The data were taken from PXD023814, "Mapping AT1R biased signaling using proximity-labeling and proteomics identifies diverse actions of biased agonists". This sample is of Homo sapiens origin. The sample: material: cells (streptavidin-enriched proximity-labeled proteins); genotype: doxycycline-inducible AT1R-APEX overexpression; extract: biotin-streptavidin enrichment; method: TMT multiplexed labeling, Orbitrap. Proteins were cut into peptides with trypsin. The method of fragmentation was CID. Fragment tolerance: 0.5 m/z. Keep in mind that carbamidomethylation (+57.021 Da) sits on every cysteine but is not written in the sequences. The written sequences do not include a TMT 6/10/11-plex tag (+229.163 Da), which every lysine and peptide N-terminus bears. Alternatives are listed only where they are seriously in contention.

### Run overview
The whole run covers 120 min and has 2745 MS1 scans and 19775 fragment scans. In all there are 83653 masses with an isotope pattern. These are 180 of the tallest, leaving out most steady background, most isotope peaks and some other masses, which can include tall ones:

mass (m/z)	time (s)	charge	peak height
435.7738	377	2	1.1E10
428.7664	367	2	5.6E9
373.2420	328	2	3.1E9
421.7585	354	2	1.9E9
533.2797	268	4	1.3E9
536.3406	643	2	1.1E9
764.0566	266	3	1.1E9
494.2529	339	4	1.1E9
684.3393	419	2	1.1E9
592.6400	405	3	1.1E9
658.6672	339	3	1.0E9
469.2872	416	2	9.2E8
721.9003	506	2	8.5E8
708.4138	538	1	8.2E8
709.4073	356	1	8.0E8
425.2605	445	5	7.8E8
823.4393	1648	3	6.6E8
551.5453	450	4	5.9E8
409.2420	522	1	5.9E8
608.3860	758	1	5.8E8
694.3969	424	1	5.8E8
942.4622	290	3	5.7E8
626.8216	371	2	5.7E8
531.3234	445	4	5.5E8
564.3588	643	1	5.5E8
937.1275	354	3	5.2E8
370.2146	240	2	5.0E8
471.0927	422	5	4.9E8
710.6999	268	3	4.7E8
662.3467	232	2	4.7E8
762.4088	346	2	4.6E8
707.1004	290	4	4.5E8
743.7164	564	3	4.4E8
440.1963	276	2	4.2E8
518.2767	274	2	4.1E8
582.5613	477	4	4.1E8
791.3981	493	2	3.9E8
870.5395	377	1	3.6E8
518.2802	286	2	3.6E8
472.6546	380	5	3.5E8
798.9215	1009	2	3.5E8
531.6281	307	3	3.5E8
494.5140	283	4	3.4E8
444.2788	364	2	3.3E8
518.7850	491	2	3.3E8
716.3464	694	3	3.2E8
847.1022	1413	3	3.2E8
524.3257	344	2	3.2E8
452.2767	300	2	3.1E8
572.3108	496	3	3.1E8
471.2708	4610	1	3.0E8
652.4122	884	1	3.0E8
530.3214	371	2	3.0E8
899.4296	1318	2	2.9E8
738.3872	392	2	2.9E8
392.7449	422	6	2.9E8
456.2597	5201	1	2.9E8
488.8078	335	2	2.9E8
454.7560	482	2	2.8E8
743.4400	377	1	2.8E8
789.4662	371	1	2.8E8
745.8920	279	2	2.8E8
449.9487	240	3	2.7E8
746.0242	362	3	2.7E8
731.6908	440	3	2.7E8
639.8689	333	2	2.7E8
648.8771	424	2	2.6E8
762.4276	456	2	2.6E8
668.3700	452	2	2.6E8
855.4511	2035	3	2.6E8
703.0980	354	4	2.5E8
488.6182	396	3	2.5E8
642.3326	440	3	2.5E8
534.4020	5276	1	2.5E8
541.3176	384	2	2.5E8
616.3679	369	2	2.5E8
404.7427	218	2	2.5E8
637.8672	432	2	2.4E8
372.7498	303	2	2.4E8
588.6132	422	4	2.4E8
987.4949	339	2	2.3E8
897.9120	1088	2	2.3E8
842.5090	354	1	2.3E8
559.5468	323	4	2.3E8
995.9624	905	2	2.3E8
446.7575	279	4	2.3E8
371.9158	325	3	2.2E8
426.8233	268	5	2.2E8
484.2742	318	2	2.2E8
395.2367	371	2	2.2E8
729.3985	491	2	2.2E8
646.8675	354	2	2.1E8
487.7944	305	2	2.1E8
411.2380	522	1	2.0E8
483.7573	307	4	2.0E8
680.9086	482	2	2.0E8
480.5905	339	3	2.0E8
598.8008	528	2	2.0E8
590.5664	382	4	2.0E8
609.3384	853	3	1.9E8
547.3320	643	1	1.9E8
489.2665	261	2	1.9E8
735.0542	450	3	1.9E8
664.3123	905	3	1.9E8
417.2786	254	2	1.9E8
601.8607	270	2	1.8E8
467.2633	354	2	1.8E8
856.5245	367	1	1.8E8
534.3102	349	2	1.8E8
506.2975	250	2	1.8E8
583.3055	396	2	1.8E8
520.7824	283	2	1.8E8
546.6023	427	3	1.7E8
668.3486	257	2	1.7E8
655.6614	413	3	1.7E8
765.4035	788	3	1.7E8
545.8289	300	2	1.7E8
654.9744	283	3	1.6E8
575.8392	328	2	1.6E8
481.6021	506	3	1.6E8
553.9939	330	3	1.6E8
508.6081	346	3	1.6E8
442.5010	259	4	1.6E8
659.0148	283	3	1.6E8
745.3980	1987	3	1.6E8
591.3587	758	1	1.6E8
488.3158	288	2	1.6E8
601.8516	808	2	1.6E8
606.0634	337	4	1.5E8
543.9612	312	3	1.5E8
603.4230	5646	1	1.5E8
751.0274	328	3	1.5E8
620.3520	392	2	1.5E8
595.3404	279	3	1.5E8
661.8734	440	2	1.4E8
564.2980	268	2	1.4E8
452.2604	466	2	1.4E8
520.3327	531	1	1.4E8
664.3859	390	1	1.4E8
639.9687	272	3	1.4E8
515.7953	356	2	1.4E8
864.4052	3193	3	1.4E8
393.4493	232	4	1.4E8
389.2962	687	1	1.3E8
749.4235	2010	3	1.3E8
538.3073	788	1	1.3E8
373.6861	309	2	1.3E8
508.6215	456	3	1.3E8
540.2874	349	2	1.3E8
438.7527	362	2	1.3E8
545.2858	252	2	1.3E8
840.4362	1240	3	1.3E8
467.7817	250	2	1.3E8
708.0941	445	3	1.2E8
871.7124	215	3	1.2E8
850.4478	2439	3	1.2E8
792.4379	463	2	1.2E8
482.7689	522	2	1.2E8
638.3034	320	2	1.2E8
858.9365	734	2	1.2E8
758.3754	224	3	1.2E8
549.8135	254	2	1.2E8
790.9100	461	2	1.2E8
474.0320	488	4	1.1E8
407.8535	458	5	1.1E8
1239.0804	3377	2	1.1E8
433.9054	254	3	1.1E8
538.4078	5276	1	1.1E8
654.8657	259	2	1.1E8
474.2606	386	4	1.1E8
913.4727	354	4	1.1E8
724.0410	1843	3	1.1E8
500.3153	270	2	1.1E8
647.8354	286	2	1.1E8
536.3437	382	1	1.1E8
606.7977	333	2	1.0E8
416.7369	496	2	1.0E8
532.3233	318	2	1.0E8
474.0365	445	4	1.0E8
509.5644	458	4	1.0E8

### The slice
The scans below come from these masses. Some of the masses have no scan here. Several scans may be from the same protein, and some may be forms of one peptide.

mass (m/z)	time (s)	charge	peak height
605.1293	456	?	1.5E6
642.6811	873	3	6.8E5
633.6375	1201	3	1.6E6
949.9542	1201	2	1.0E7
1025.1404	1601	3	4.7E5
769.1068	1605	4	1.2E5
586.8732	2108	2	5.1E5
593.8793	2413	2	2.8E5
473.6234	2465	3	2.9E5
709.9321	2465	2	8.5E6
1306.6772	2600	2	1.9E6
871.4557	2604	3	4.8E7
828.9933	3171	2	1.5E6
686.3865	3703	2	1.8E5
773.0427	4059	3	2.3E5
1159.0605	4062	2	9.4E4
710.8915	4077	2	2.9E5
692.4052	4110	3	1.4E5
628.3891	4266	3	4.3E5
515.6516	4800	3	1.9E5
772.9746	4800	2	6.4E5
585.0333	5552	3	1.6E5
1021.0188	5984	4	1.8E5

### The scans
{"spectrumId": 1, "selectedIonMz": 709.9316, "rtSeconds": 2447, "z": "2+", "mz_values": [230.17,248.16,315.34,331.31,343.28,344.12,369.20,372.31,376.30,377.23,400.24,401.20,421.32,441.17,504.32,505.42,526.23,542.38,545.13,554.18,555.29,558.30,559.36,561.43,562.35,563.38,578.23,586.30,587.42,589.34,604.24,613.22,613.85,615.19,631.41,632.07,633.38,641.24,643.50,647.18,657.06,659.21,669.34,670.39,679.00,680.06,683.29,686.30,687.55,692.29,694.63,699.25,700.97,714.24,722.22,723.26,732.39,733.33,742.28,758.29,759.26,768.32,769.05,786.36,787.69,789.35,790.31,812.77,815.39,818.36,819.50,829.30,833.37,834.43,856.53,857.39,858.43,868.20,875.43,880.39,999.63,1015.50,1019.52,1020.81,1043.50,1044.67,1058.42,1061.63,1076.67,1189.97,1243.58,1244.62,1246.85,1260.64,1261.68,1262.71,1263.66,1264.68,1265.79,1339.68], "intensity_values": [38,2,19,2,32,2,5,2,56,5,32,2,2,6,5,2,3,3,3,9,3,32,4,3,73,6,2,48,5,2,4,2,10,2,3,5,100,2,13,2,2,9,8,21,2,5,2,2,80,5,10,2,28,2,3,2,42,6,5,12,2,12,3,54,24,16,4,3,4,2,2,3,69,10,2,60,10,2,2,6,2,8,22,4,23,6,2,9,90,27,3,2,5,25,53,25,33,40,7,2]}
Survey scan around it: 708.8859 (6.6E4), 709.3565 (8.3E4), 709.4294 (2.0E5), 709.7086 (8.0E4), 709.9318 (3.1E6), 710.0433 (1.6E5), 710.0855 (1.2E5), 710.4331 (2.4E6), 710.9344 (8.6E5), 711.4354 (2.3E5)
Proposed peptide: LGWTVAWK
Confidence in the match: 99%
Protein: Streptavidin (P22629, Streptomyces avidinii), a common contaminant
Identified fragments: 376.30 [y1+] | 562.35 [y2+] | 633.38 [y3+] | 732.39 [y4+] | 833.37 [y5+] | 1019.52 [y6+] | 1076.67 [y7+] | 343.28 [b1+] | 400.24 [b2+] | 586.30 [b3+] | 687.55 [b4+] | 786.36 [b5+] | 857.39 [b6+] | 1043.50 [b7+] | 815.39 [y5-H2O+] | 1058.42 [y7-H2O+] | 669.34 [b4-H2O+] | 768.32 [b5-H2O+] | 315.34 [a1+] | 372.31 [a2+] | 558.30 [a3+] | 700.97 [prec-H2O++] | 377.23 [y1+ M+1] | 401.20 [b2+ M+1] | 563.38 [y2+ M+1] | 587.42 [b3+ M+1] | 733.33 [y4+ M+1] | 834.43 [y5+ M+1] | 858.43 [b6+ M+1] | 1044.67 [b7+ M+1]

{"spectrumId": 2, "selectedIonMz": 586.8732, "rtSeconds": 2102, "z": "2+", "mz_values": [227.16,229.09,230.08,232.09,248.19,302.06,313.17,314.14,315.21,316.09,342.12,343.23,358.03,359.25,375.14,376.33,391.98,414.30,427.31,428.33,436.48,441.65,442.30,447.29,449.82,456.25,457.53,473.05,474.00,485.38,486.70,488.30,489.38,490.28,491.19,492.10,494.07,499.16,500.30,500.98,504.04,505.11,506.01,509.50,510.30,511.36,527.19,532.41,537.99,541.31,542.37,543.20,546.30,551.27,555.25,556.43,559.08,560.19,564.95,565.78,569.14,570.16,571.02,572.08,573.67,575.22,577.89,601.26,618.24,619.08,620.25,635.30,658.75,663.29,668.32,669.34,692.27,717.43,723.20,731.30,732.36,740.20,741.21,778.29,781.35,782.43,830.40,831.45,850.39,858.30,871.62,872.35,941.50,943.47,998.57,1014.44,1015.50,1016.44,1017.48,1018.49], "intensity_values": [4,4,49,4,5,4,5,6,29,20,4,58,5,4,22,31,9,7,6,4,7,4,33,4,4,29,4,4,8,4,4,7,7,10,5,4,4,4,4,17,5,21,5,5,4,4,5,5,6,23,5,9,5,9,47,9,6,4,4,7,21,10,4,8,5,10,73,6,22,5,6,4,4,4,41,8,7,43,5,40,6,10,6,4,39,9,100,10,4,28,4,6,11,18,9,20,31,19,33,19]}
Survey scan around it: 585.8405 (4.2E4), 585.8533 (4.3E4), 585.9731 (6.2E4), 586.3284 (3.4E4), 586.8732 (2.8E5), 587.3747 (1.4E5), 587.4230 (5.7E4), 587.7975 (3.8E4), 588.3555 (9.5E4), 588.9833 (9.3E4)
Proposed peptide: IVILLCGR
Confidence in the match: 99%
Protein: Serine/threonine-protein kinase MRCK beta (CDC42BPB, Q9Y5S2)
Identified fragments: 232.09 [y2+] | 391.98 [y3+] | 505.11 [y4+] | 618.24 [y5+] | 731.30 [y6+] | 830.40 [y7+] | 343.23 [b1+] | 442.30 [b2+] | 555.25 [b3+] | 668.32 [b4+] | 781.35 [b5+] | 941.50 [b6+] | 998.57 [b7+] | 315.21 [a1+] | 414.30 [a2+] | 577.89 [prec-H2O++] | 506.01 [y4+ M+1] | 556.43 [b3+ M+1] | 619.08 [y5+ M+1] | 669.34 [b4+ M+1] | 732.36 [y6+ M+1] | 782.43 [b5+ M+1] | 831.45 [y7+ M+1]

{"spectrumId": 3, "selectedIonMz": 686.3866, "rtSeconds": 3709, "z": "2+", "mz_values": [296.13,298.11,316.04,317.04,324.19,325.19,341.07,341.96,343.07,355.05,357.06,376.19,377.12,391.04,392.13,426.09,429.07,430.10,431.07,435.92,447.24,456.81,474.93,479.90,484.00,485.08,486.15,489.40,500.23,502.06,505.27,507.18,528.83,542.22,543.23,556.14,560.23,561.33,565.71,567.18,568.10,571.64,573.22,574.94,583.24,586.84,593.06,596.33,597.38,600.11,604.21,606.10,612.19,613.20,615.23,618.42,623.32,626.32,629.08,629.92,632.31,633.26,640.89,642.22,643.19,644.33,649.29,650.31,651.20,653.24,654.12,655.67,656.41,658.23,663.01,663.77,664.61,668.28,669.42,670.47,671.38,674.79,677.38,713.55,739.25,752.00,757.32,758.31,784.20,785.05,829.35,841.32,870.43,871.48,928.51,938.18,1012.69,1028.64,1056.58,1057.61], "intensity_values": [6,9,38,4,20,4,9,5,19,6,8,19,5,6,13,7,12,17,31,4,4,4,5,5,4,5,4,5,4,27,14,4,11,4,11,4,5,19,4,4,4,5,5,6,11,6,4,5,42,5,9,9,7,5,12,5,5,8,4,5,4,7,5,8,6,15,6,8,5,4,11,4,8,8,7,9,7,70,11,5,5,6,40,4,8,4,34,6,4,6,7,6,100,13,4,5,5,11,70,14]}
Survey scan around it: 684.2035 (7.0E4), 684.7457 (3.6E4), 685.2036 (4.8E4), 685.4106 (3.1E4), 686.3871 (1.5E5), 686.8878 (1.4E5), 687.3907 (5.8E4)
Proposed peptide: SLLTLLWHC
Confidence in the match: 99%
Protein: DNA-dependent protein kinase catalytic subunit (PRKDC, P78527)
Identified fragments: 316.04 [y2+] | 502.06 [y3+] | 615.23 [y4+] | 829.35 [y6+] | 430.10 [b2+] | 543.23 [b3+] | 644.33 [b4+] | 757.32 [b5+] | 870.43 [b6+] | 1056.58 [b7+] | 597.38 [b8++] | 626.32 [b4-H2O+] | 677.38 [prec-H2O++] | 758.31 [b5+ M+1] | 871.48 [b6+ M+1] | 1057.61 [b7+ M+1]

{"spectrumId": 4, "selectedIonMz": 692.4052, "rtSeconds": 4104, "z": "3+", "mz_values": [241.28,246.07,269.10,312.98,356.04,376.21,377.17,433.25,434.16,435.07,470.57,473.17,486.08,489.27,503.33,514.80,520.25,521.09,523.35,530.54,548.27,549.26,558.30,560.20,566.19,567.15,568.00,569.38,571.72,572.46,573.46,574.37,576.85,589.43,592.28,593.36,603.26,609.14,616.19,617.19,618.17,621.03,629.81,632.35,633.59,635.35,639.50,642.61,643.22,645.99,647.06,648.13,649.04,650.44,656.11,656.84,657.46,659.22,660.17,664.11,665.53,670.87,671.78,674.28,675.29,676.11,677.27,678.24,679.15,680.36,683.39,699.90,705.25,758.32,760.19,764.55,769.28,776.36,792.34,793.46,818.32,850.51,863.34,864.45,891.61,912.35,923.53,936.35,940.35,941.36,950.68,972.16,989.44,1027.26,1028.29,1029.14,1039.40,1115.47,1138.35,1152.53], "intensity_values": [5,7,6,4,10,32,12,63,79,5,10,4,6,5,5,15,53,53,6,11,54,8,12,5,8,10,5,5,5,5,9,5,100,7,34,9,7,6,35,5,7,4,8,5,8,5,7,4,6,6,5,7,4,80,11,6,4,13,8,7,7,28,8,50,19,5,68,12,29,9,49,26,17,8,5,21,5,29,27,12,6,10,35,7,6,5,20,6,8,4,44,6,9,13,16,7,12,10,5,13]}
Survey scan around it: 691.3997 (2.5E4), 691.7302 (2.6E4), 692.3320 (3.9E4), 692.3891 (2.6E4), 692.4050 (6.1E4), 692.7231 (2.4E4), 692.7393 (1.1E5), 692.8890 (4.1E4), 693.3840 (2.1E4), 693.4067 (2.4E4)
Proposed peptide: CLIPLNVLFVEDGK
Confidence in the match: 99%
Protein: AP-2 complex subunit beta (AP2B1, P63010)
Identified fragments: 376.21 [y1+] | 433.25 [y2+] | 548.27 [y3+] | 677.27 [y4+] | 776.36 [y5+] | 923.53 [y6+] | 503.33 [b2+] | 616.19 [b3+] | 940.35 [b6+] | 520.25 [b7++] | 1152.53 [b8+] | 576.85 [b8++] | 650.44 [b9++] | 699.90 [b10++] | 764.55 [b11++] | 850.51 [b13++] | 659.22 [y4-H2O+] | 758.32 [y5-H2O+] | 549.26 [y3+ M+1] | 617.19 [b3+ M+1] | 678.24 [y4+ M+1] | 941.36 [b6+ M+1]

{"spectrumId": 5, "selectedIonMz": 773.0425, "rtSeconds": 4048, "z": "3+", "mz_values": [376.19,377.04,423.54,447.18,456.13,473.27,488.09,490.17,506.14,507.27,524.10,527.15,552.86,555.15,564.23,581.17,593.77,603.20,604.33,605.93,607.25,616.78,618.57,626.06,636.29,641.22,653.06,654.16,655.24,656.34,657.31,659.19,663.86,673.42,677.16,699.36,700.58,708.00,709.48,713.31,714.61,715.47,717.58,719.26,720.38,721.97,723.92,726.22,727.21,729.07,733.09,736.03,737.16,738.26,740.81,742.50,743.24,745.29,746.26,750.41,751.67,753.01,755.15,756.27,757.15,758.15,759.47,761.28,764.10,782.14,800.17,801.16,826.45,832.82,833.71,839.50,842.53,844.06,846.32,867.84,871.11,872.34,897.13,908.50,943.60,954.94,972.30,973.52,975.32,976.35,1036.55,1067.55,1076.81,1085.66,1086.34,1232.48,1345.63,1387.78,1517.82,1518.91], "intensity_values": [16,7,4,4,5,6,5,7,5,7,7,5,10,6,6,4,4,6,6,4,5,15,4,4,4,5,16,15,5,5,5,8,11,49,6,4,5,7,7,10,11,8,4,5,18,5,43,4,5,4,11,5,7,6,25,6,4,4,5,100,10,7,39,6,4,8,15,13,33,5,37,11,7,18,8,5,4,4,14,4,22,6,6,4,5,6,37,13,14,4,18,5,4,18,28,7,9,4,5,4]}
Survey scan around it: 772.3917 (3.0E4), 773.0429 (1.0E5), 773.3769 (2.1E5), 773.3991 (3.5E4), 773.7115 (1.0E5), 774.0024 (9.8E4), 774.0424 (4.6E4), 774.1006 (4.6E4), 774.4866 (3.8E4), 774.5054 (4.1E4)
Proposed peptide: VGTDMLEEQITAFEDYVQ
Confidence in the match: 99%
Protein: Elongation factor 1-beta (EEF1B2, P24534)
Identified fragments: 524.10 [y4+] | 653.06 [y5+] | 800.17 [y6+] | 871.11 [y7+] | 972.30 [y8+] | 733.09 [b5+] | 846.32 [b6+] | 975.32 [b7+] | 552.86 [b8++] | 1232.48 [b9+] | 616.78 [b9++] | 1345.63 [b10+] | 673.42 [b10++] | 723.92 [b11++] | 759.47 [b12++] | 832.82 [b13++] | 1036.55 [b16++] | 782.14 [y6-H2O+] | 750.41 [b12-H2O++] | 1086.34 [b8-H2O+ or b17++] | 801.16 [y6+ M+1] | 976.35 [b7+ M+1]

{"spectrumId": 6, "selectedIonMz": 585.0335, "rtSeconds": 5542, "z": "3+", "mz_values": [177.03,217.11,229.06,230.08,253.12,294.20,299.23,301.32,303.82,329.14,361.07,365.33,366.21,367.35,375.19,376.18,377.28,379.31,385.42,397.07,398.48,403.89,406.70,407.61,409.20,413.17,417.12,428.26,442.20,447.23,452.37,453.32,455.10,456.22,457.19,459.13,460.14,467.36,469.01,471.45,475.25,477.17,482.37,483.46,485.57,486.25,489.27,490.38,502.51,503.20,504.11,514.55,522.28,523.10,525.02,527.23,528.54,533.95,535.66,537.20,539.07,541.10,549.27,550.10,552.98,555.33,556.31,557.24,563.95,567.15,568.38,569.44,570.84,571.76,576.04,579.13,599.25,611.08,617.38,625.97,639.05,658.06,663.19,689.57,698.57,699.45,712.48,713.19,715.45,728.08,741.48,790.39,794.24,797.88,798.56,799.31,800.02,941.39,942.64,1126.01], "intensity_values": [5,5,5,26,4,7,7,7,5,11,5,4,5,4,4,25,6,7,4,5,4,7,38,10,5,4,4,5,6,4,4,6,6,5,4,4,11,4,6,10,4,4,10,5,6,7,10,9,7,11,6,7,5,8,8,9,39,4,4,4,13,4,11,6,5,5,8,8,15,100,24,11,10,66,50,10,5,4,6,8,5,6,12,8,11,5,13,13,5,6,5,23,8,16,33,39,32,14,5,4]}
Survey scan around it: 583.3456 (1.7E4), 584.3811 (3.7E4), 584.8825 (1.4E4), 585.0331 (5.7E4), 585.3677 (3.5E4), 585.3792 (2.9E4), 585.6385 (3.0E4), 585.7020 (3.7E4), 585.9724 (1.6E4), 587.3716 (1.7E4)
Proposed peptide: VVSIIAELLSTK with a sodium ion in place of a proton (+21.982 Da); the site is not settled
Confidence in the match: 40%
Not ruled out: something else - 60%
Protein: Unconventional myosin-Id (MYO1D, O94832), if the peptide is right
Identified fragments: 376.18 [y1+] | 477.17 [y2+] | 790.39 [y5+] | 941.39 [y6+] | 471.45 [y6++] | 663.19 [y10++] | 713.19 [y11++] | 329.14 [b1+] | 428.26 [b2+] | 741.48 [b5+] | 406.70 [b6++] | 482.37 [b7++] | 539.07 [b8++] | 689.57 [b11++] | 460.14 [y2-NH3+] | 579.13 [prec-H2O+++] | 377.28 [y1+ M+1]

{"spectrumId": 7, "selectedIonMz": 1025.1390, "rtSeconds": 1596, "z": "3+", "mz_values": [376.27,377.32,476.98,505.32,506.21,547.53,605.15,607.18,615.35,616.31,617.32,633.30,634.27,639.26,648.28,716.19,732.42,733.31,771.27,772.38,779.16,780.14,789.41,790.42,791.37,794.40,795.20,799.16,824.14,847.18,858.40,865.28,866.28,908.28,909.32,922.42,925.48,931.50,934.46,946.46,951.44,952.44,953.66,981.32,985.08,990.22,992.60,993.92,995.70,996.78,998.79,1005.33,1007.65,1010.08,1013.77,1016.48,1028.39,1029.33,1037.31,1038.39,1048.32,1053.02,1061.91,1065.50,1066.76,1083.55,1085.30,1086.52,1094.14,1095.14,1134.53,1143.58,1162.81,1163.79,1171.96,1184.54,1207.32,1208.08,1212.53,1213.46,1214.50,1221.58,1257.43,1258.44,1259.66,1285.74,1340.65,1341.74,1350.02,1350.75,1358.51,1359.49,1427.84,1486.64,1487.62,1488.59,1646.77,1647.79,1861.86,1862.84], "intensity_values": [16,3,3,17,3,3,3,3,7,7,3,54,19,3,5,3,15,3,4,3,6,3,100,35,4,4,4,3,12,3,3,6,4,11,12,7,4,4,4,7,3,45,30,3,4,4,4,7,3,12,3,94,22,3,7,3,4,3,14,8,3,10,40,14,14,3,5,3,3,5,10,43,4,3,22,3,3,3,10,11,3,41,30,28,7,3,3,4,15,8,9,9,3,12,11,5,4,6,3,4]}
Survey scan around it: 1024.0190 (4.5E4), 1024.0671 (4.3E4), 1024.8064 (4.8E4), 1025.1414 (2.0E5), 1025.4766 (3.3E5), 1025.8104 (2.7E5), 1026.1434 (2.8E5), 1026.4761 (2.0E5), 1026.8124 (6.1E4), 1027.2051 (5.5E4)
Proposed peptide: CEEMEEGYTQCSQFLYGVQEK
Confidence in the match: 99%
Protein: Apoptosis-stimulating of p53 protein 2 (TP53BP2, Q13625)
Identified fragments: 376.27 [y1+] | 505.32 [y2+] | 633.30 [y3+] | 732.42 [y4+] | 789.41 [y5+] | 952.44 [y6+] | 1065.50 [y7+] | 1212.53 [y8+] | 1340.65 [y9+] | 1427.84 [y10+] | 794.40 [y11++] | 909.32 [y13++] | 1083.55 [y16++] | 1213.46 [y18++] | 648.28 [b3+] | 908.28 [b5+] | 1037.31 [b6+] | 1257.43 [b8+] | 1358.51 [b9+] | 1486.64 [b10+] | 824.14 [b11++] | 931.50 [b13++] | 1005.33 [b14++] | 1061.91 [b15++] | 1171.96 [b17++] | 1350.02 [b20++] | 615.35 [y3-H2O+] | 616.31 [y3-NH3+] | 934.46 [y6-H2O+] | 377.32 [y1+ M+1] | 506.21 [y2+ M+1] | 617.32 [y3-NH3+ M+1] | 634.27 [y3+ M+1] | 733.31 [y4+ M+1] | 790.42 [y5+ M+1] | 1038.39 [b6+ M+1] | 1258.44 [b8+ M+1] | 1359.49 [b9+ M+1] | 1487.62 [b10+ M+1]

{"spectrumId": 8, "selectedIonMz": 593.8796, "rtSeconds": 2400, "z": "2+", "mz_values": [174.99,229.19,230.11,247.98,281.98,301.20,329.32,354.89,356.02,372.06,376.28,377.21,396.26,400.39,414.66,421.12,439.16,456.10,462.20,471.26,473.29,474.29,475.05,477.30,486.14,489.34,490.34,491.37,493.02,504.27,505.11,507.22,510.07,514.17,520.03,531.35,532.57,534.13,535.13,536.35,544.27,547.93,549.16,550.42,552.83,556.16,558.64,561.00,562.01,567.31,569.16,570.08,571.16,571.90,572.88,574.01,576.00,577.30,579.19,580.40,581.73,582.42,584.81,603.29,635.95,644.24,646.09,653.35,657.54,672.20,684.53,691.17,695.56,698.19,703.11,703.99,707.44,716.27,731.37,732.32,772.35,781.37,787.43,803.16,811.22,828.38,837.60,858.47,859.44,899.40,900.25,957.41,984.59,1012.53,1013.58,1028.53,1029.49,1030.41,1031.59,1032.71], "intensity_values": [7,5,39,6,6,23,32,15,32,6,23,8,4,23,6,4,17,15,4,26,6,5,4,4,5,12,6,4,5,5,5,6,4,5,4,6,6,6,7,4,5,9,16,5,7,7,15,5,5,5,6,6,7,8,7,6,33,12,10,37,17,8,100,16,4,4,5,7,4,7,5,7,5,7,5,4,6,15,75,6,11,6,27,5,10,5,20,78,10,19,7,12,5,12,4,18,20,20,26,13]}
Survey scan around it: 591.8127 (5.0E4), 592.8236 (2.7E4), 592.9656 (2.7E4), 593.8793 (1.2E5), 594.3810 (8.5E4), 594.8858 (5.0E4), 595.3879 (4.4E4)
Proposed peptide: VAALFPALR
Confidence in the match: 99%
Protein: Sequestosome-1 (SQSTM1, Q13501)
Identified fragments: 174.99 [y1+] | 456.10 [y4+] | 603.29 [y5+] | 716.27 [y6+] | 787.43 [y7+] | 858.47 [y8+] | 329.32 [b1+] | 400.39 [b2+] | 471.26 [b3+] | 731.37 [b5+] | 828.38 [b6+] | 899.40 [b7+] | 1012.53 [b8+] | 439.16 [y4-NH3+] | 301.20 [a1+] | 584.81 [prec-H2O++] | 732.32 [b5+ M+1] | 859.44 [y8+ M+1] | 900.25 [b7+ M+1] | 1013.58 [b8+ M+1]

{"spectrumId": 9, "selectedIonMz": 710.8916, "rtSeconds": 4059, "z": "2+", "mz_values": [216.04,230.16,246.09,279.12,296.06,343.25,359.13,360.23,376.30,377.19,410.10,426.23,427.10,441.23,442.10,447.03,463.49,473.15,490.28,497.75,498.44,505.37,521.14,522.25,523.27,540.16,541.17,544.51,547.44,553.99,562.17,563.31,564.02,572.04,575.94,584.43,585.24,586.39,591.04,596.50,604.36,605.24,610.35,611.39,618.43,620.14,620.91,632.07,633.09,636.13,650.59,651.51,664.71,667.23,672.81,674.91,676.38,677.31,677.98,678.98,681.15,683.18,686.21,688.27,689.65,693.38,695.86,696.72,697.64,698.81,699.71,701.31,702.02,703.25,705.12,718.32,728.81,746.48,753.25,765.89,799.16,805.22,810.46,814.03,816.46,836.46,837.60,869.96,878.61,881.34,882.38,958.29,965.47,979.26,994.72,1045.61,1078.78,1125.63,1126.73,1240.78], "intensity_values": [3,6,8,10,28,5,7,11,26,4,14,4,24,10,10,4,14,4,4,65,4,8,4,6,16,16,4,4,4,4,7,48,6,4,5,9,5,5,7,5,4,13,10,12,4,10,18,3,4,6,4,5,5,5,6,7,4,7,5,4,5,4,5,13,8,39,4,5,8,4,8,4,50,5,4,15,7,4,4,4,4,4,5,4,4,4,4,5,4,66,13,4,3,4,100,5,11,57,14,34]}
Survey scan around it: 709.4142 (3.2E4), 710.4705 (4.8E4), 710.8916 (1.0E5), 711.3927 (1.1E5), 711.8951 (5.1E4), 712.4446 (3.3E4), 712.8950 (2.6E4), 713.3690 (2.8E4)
Proposed peptide: LVYLYLMNY
Confidence in the match: 99%
Protein: AP-2 complex subunit beta (AP2B1, P63010) (or a close relative)
Identified fragments: 296.06 [y2+] | 427.10 [y3+] | 540.16 [y4+] | 816.46 [y6+] | 343.25 [b1+] | 605.24 [b3+] | 718.32 [b4+] | 881.34 [b5+] | 994.72 [b6+] | 1125.63 [b7+] | 279.12 [y2-NH3+] | 410.10 [y3-NH3+] | 523.27 [y4-NH3+] | 686.21 [y5-NH3+] | 702.02 [prec-H2O++] | 541.17 [y4+ M+1] | 882.38 [b5+ M+1] | 1126.73 [b7+ M+1]

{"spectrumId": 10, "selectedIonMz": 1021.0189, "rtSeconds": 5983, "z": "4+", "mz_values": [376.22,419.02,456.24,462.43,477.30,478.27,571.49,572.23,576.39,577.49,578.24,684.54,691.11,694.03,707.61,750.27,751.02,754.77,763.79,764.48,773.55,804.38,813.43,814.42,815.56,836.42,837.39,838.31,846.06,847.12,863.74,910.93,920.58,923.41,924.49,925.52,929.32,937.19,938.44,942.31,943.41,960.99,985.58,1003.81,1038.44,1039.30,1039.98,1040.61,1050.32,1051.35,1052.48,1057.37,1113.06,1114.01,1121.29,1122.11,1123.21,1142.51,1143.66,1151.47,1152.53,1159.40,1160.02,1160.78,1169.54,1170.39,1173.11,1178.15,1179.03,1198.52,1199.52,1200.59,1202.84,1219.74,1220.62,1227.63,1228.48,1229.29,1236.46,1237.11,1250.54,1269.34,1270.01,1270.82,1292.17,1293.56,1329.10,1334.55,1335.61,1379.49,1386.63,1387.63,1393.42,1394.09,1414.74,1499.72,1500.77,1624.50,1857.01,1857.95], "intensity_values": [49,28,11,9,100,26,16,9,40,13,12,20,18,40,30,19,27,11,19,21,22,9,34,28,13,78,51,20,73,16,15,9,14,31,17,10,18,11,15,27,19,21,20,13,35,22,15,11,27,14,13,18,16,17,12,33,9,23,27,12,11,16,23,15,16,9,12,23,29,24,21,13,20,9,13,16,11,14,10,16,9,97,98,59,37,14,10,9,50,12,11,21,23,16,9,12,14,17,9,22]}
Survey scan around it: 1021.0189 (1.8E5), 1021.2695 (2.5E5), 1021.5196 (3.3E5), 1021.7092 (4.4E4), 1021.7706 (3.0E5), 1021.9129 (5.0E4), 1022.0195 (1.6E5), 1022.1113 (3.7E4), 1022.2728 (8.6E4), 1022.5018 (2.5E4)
Proposed peptide: IIDLEEAEDEIEDIQQEITVLSQCDSPYVTK
Confidence in the match: 99%
Protein: Serine/threonine-protein kinase 24 (STK24, Q9Y6E0)
Identified fragments: 376.22 [y1+] | 477.30 [y2+] | 576.39 [y3+] | 836.42 [y5+] | 923.41 [y6+] | 462.43 [y6++] | 1038.44 [y7+] | 1198.52 [y8+] | 763.79 [y11++] | 920.58 [y14++] | 1113.06 [y17++] | 456.24 [b2+] | 813.43 [b5+] | 1142.51 [b8+] | 1386.63 [b10+] | 694.03 [b10++] | 1499.72 [b11+] | 1178.15 [b18++] | 1334.55 [b21++] | 1219.74 [b19-H2O++] | 1269.34 [b20-H2O++] | 478.27 [y2+ M+1] | 577.49 [y3+ M+1] | 837.39 [y5+ M+1] | 1039.30 [y7+ M+1] | 1199.52 [y8+ M+1] | 1500.77 [b11+ M+1]

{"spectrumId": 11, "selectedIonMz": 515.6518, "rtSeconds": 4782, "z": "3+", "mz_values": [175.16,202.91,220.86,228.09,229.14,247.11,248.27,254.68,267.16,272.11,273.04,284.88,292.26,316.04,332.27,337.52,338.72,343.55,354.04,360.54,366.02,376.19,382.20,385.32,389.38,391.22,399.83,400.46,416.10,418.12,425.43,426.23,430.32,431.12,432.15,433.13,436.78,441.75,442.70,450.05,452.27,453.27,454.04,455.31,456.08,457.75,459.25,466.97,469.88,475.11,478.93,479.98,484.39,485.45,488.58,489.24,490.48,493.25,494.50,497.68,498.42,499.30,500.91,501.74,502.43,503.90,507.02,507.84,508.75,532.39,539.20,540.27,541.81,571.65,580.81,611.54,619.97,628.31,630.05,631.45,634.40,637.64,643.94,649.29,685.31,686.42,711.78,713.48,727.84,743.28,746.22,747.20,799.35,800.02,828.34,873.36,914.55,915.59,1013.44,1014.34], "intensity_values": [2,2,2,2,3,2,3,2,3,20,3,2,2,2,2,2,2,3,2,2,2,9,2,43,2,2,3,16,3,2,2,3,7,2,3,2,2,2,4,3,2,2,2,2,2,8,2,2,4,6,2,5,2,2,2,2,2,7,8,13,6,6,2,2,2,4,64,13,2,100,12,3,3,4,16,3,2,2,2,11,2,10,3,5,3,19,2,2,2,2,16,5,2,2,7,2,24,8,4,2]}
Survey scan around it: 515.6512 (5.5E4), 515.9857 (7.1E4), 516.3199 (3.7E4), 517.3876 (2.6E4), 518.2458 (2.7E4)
Proposed peptide: PVIFLDVFLPR
Confidence in the match: 99%
Protein: DNA-dependent protein kinase catalytic subunit (PRKDC, P78527)
Identified fragments: 272.11 [y2+] | 385.32 [y3+] | 532.39 [y4+] | 631.45 [y5+] | 746.22 [y6+] | 430.32 [y7++] | 503.90 [y8++] | 426.23 [b2+] | 539.20 [b3+] | 686.42 [b4+] | 400.46 [b5++] | 914.55 [b6+] | 457.75 [b6++] | 507.02 [b7++] | 580.81 [b8++] | 637.64 [b9++] | 540.27 [b3+ M+1] | 747.20 [y6+ M+1] | 915.59 [b6+ M+1]

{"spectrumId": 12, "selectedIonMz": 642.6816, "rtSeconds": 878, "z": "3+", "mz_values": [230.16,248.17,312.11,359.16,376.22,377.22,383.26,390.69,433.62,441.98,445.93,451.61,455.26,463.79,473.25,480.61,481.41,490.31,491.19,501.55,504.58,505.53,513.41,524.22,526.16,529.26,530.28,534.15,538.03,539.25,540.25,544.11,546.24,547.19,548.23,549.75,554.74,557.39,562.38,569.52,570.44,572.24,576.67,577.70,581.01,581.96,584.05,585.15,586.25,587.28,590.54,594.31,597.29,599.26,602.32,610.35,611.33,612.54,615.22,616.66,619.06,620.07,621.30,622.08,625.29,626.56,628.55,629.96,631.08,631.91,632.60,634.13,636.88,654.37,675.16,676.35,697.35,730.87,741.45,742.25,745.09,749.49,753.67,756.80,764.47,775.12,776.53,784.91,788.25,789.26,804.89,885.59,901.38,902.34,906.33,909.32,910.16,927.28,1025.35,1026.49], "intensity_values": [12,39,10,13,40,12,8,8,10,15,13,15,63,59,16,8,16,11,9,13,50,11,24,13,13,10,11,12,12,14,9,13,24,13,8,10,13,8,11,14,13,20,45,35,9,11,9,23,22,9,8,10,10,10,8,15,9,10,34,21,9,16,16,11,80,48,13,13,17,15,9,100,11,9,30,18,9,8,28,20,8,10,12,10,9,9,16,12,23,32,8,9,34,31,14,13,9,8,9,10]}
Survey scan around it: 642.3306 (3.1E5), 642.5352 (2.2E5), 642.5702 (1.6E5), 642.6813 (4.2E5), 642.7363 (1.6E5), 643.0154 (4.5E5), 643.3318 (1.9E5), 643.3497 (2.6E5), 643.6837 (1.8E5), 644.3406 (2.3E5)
Proposed peptide: EPPGTNTVILEYAHR
Confidence in the match: 90%
Protein: Small membrane A-kinase anchor protein (C2orf88, Q9BSF0)
Identified fragments: 312.11 [y2+] | 383.26 [y3+] | 546.24 [y4+] | 675.16 [y5+] | 788.25 [y6+] | 901.38 [y7+] | 359.16 [b1+] | 610.35 [b4+] | 463.79 [b7++] | 1025.35 [b8+] | 513.41 [b8++] | 626.56 [b10++]

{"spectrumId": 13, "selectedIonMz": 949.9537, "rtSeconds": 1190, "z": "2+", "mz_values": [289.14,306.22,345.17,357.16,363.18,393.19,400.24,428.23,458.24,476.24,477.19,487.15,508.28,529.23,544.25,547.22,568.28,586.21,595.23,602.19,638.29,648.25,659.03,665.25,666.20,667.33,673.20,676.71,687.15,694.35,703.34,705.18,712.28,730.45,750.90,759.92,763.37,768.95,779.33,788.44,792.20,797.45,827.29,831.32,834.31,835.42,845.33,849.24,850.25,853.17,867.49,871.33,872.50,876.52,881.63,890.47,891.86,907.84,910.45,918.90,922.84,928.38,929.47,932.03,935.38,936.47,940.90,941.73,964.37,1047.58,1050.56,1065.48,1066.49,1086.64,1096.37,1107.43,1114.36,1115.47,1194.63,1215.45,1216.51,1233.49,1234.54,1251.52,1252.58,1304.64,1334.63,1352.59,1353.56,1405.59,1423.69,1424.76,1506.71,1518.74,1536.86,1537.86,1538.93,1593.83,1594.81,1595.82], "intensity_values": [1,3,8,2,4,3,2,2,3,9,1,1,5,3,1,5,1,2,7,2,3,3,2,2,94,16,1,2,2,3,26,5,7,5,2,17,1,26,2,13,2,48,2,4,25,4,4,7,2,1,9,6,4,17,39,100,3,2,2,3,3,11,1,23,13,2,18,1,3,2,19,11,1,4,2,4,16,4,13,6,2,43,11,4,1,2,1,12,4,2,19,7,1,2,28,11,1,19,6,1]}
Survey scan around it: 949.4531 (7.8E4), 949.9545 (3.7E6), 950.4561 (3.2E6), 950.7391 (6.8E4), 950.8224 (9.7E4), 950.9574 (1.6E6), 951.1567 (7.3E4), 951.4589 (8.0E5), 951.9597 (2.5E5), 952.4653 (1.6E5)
Proposed peptide: YDSAPATDGSGTALGWT
Confidence in the match: 99%
Protein: Streptavidin (P22629, Streptomyces avidinii), a common contaminant
Identified fragments: 306.22 [y2+] | 363.18 [y3+] | 476.24 [y4+] | 547.22 [y5+] | 705.18 [y7+] | 964.37 [y10+] | 1065.48 [y11+] | 1233.49 [y13+] | 1304.64 [y14+] | 393.19 [b1+] | 508.28 [b2+] | 595.23 [b3+] | 666.20 [b4+] | 834.31 [b6+] | 935.38 [b7+] | 1050.56 [b8+] | 1107.43 [b9+] | 1194.63 [b10+] | 1251.52 [b11+] | 1352.59 [b12+] | 1423.69 [b13+] | 1536.86 [b14+] | 1593.83 [b15+] | 345.17 [y3-H2O+] | 458.24 [y4-H2O+] | 529.23 [y5-H2O+] | 831.32 [y9-H2O+] | 1047.58 [y11-H2O+] | 1215.45 [y13-H2O+] | 1405.59 [b13-H2O+] | 1518.74 [b14-H2O+] | 638.29 [a4+] | 940.90 [prec-H2O++] | 477.19 [y4+ M+1] | 667.33 [b4+ M+1] | 835.42 [b6+ M+1] | 936.47 [b7+ M+1] | 1066.49 [y11+ M+1] | 1216.51 [y13-H2O+ M+1] | 1234.54 [y13+ M+1] | 1252.58 [b11+ M+1] | 1353.56 [b12+ M+1] | 1424.76 [b13+ M+1] | 1537.86 [b14+ M+1] | 1594.81 [b15+ M+1]

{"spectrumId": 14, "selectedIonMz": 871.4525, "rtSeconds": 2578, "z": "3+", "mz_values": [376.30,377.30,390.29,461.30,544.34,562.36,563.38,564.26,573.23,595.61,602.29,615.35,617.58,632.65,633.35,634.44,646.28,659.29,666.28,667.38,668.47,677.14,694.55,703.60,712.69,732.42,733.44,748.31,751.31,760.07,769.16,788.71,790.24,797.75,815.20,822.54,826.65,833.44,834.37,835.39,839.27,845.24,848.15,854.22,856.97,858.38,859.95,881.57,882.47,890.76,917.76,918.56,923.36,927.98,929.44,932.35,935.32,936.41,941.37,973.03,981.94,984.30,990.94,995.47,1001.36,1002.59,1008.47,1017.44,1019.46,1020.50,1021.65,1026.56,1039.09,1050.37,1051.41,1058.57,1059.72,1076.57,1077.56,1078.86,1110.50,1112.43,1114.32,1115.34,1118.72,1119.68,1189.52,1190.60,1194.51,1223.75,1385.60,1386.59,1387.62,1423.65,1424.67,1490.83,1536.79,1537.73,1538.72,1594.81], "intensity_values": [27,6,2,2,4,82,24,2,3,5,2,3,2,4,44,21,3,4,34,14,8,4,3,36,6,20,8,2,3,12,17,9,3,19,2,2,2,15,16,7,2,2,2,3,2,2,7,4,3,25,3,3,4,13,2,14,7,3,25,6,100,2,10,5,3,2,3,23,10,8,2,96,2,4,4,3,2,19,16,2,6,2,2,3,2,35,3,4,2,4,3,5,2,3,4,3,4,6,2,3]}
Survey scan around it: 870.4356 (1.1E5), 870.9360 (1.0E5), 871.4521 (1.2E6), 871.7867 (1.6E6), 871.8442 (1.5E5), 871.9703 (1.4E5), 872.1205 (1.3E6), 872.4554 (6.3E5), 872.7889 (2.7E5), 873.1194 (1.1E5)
Compared with scan 13, this peptide measures about 713.44 Da heavier. Shared peaks include that scan's b4+, b6+, b8+, b10+, b13+ and b14+. Shifted by that mass: that scan's y2+ to 1019.46 (y6+ here), y3+ to 1076.57 (y7+ here).
Proposed peptide: YDSAPATDGSGTALGWTVAWK
Confidence in the match: 99%
Protein: Streptavidin (P22629, Streptomyces avidinii), a common contaminant
Identified fragments: 376.30 [y1+] | 562.36 [y2+] | 633.35 [y3+] | 732.42 [y4+] | 833.44 [y5+] | 1019.46 [y6+] | 1076.57 [y7+] | 666.28 [b4+] | 834.37 [b6+] | 1050.37 [b8+] | 1194.51 [b10+] | 1423.65 [b13+] | 1536.79 [b14+] | 769.16 [b14++] | 797.75 [b15++] | 890.76 [b16++] | 941.37 [b17++] | 990.94 [b18++] | 544.34 [y2-H2O+] | 615.35 [y3-H2O+] | 1058.57 [y7-H2O+] | 703.60 [b13-H2O++] | 760.07 [b14-H2O++] | 981.94 [b18-H2O++] | 932.35 [b17-H2O++ or b17-NH3++] | 1017.44 [b19-H2O++ or b19-NH3++] | 377.30 [y1+ M+1] | 563.38 [y2+ M+1] | 634.44 [y3+ M+1] | 667.38 [b4+ M+1] | 733.44 [y4+ M+1] | 835.39 [b6+ M+1] | 1020.50 [y6+ M+1] | 1051.41 [b8+ M+1] | 1059.72 [y7-H2O+ M+1]

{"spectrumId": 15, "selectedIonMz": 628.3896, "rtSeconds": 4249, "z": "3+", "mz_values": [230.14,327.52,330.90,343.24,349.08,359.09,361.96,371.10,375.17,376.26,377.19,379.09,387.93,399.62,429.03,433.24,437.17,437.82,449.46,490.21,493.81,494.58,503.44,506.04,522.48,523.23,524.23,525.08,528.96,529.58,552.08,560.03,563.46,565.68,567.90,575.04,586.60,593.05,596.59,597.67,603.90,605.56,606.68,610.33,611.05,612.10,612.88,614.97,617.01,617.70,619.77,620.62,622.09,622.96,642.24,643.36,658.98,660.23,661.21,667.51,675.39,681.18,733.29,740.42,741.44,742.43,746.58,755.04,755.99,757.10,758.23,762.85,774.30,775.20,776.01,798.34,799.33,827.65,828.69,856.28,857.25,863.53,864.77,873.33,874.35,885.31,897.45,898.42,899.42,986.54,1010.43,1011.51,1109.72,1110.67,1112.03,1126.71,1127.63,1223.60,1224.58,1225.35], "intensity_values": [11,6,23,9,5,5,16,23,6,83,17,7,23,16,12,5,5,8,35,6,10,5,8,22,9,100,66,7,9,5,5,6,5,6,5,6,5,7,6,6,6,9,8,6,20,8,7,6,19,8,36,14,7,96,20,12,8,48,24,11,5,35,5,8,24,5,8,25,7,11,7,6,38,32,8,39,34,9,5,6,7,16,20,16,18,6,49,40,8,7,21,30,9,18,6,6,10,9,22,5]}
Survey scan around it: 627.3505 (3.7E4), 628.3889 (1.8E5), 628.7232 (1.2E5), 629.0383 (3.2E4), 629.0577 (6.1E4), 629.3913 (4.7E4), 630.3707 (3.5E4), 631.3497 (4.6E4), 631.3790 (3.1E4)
Proposed peptide: IGELVGVLVNHFK
Confidence in the match: 99%
Protein: Unconventional myosin-Id (MYO1D, O94832)
Identified fragments: 376.26 [y1+] | 523.23 [y2+] | 660.23 [y3+] | 774.30 [y4+] | 873.33 [y5+] | 437.17 [y5++] | 986.54 [y6+] | 493.81 [y6++] | 343.24 [b1+] | 642.24 [b4+] | 741.44 [b5+] | 798.34 [b6+] | 399.62 [b6++] | 897.45 [b7+] | 449.46 [b7++] | 1010.43 [b8+] | 1109.72 [b9+] | 1223.60 [b10+] | 681.18 [b11++] | 359.09 [y1-NH3+] | 1224.58 [y9-NH3+] | 377.19 [y1+ M+1] | 661.21 [y3+ M+1]

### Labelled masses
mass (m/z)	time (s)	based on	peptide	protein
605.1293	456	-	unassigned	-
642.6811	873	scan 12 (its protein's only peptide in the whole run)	EPPGTNTVILEYAHR	C2orf88 (rests on one peptide)
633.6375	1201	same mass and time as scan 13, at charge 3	YDSAPATDGSGTALGWT	Streptavidin (P22629) of Streptomyces avidinii, a contaminant
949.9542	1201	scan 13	YDSAPATDGSGTALGWT	Streptavidin (P22629) of Streptomyces avidinii, a contaminant
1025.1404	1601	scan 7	CEEMEEGYTQCSQFLYGVQEK	TP53BP2
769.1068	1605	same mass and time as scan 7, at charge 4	CEEMEEGYTQCSQFLYGVQEK	TP53BP2
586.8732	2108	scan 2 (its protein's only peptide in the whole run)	IVILLCGR	CDC42BPB (rests on one peptide)
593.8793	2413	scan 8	VAALFPALR	SQSTM1
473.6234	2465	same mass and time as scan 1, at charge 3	LGWTVAWK	Streptavidin (P22629) of Streptomyces avidinii, a contaminant
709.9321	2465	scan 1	LGWTVAWK	Streptavidin (P22629) of Streptomyces avidinii, a contaminant
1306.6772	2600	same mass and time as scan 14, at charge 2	YDSAPATDGSGTALGWTVAWK	Streptavidin (P22629) of Streptomyces avidinii, a contaminant
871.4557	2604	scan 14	YDSAPATDGSGTALGWTVAWK	Streptavidin (P22629) of Streptomyces avidinii, a contaminant
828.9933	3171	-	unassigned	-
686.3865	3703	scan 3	SLLTLLWHC	PRKDC
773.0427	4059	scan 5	VGTDMLEEQITAFEDYVQ	EEF1B2
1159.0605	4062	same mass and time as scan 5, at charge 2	VGTDMLEEQITAFEDYVQ	EEF1B2
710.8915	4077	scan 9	LVYLYLMNY	AP2B1 (or a close relative)
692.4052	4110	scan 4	CLIPLNVLFVEDGK	AP2B1
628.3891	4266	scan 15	IGELVGVLVNHFK	MYO1D
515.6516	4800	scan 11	PVIFLDVFLPR	PRKDC
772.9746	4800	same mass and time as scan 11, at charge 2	PVIFLDVFLPR	PRKDC
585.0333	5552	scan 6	VVSIIAELLSTK plus a sodium ion in place of a proton (+21.982 Da), site not determined (only a guess)	MYO1D, if the peptide is right
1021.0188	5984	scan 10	IIDLEEAEDEIEDIQQEITVLSQCDSPYVTK	STK24

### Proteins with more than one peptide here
- Scans 1, 13 and 14: 3 peptides of Streptavidin (P22629, Streptomyces avidinii), a common contaminant. These scans cover residues 84-104 of its 183 residues.
- Scans 3 and 11: 2 peptides of DNA-dependent protein kinase catalytic subunit (PRKDC, P78527). These scans cover residues 903-913 and 1823-1831 of its 4128 residues.
- Scans 4 and 9: 2 peptides of AP-2 complex subunit beta (AP2B1, P63010). These scans cover residues 68-76 and 818-831 of its 937 residues. 1 of the peptides could also come from a close relative.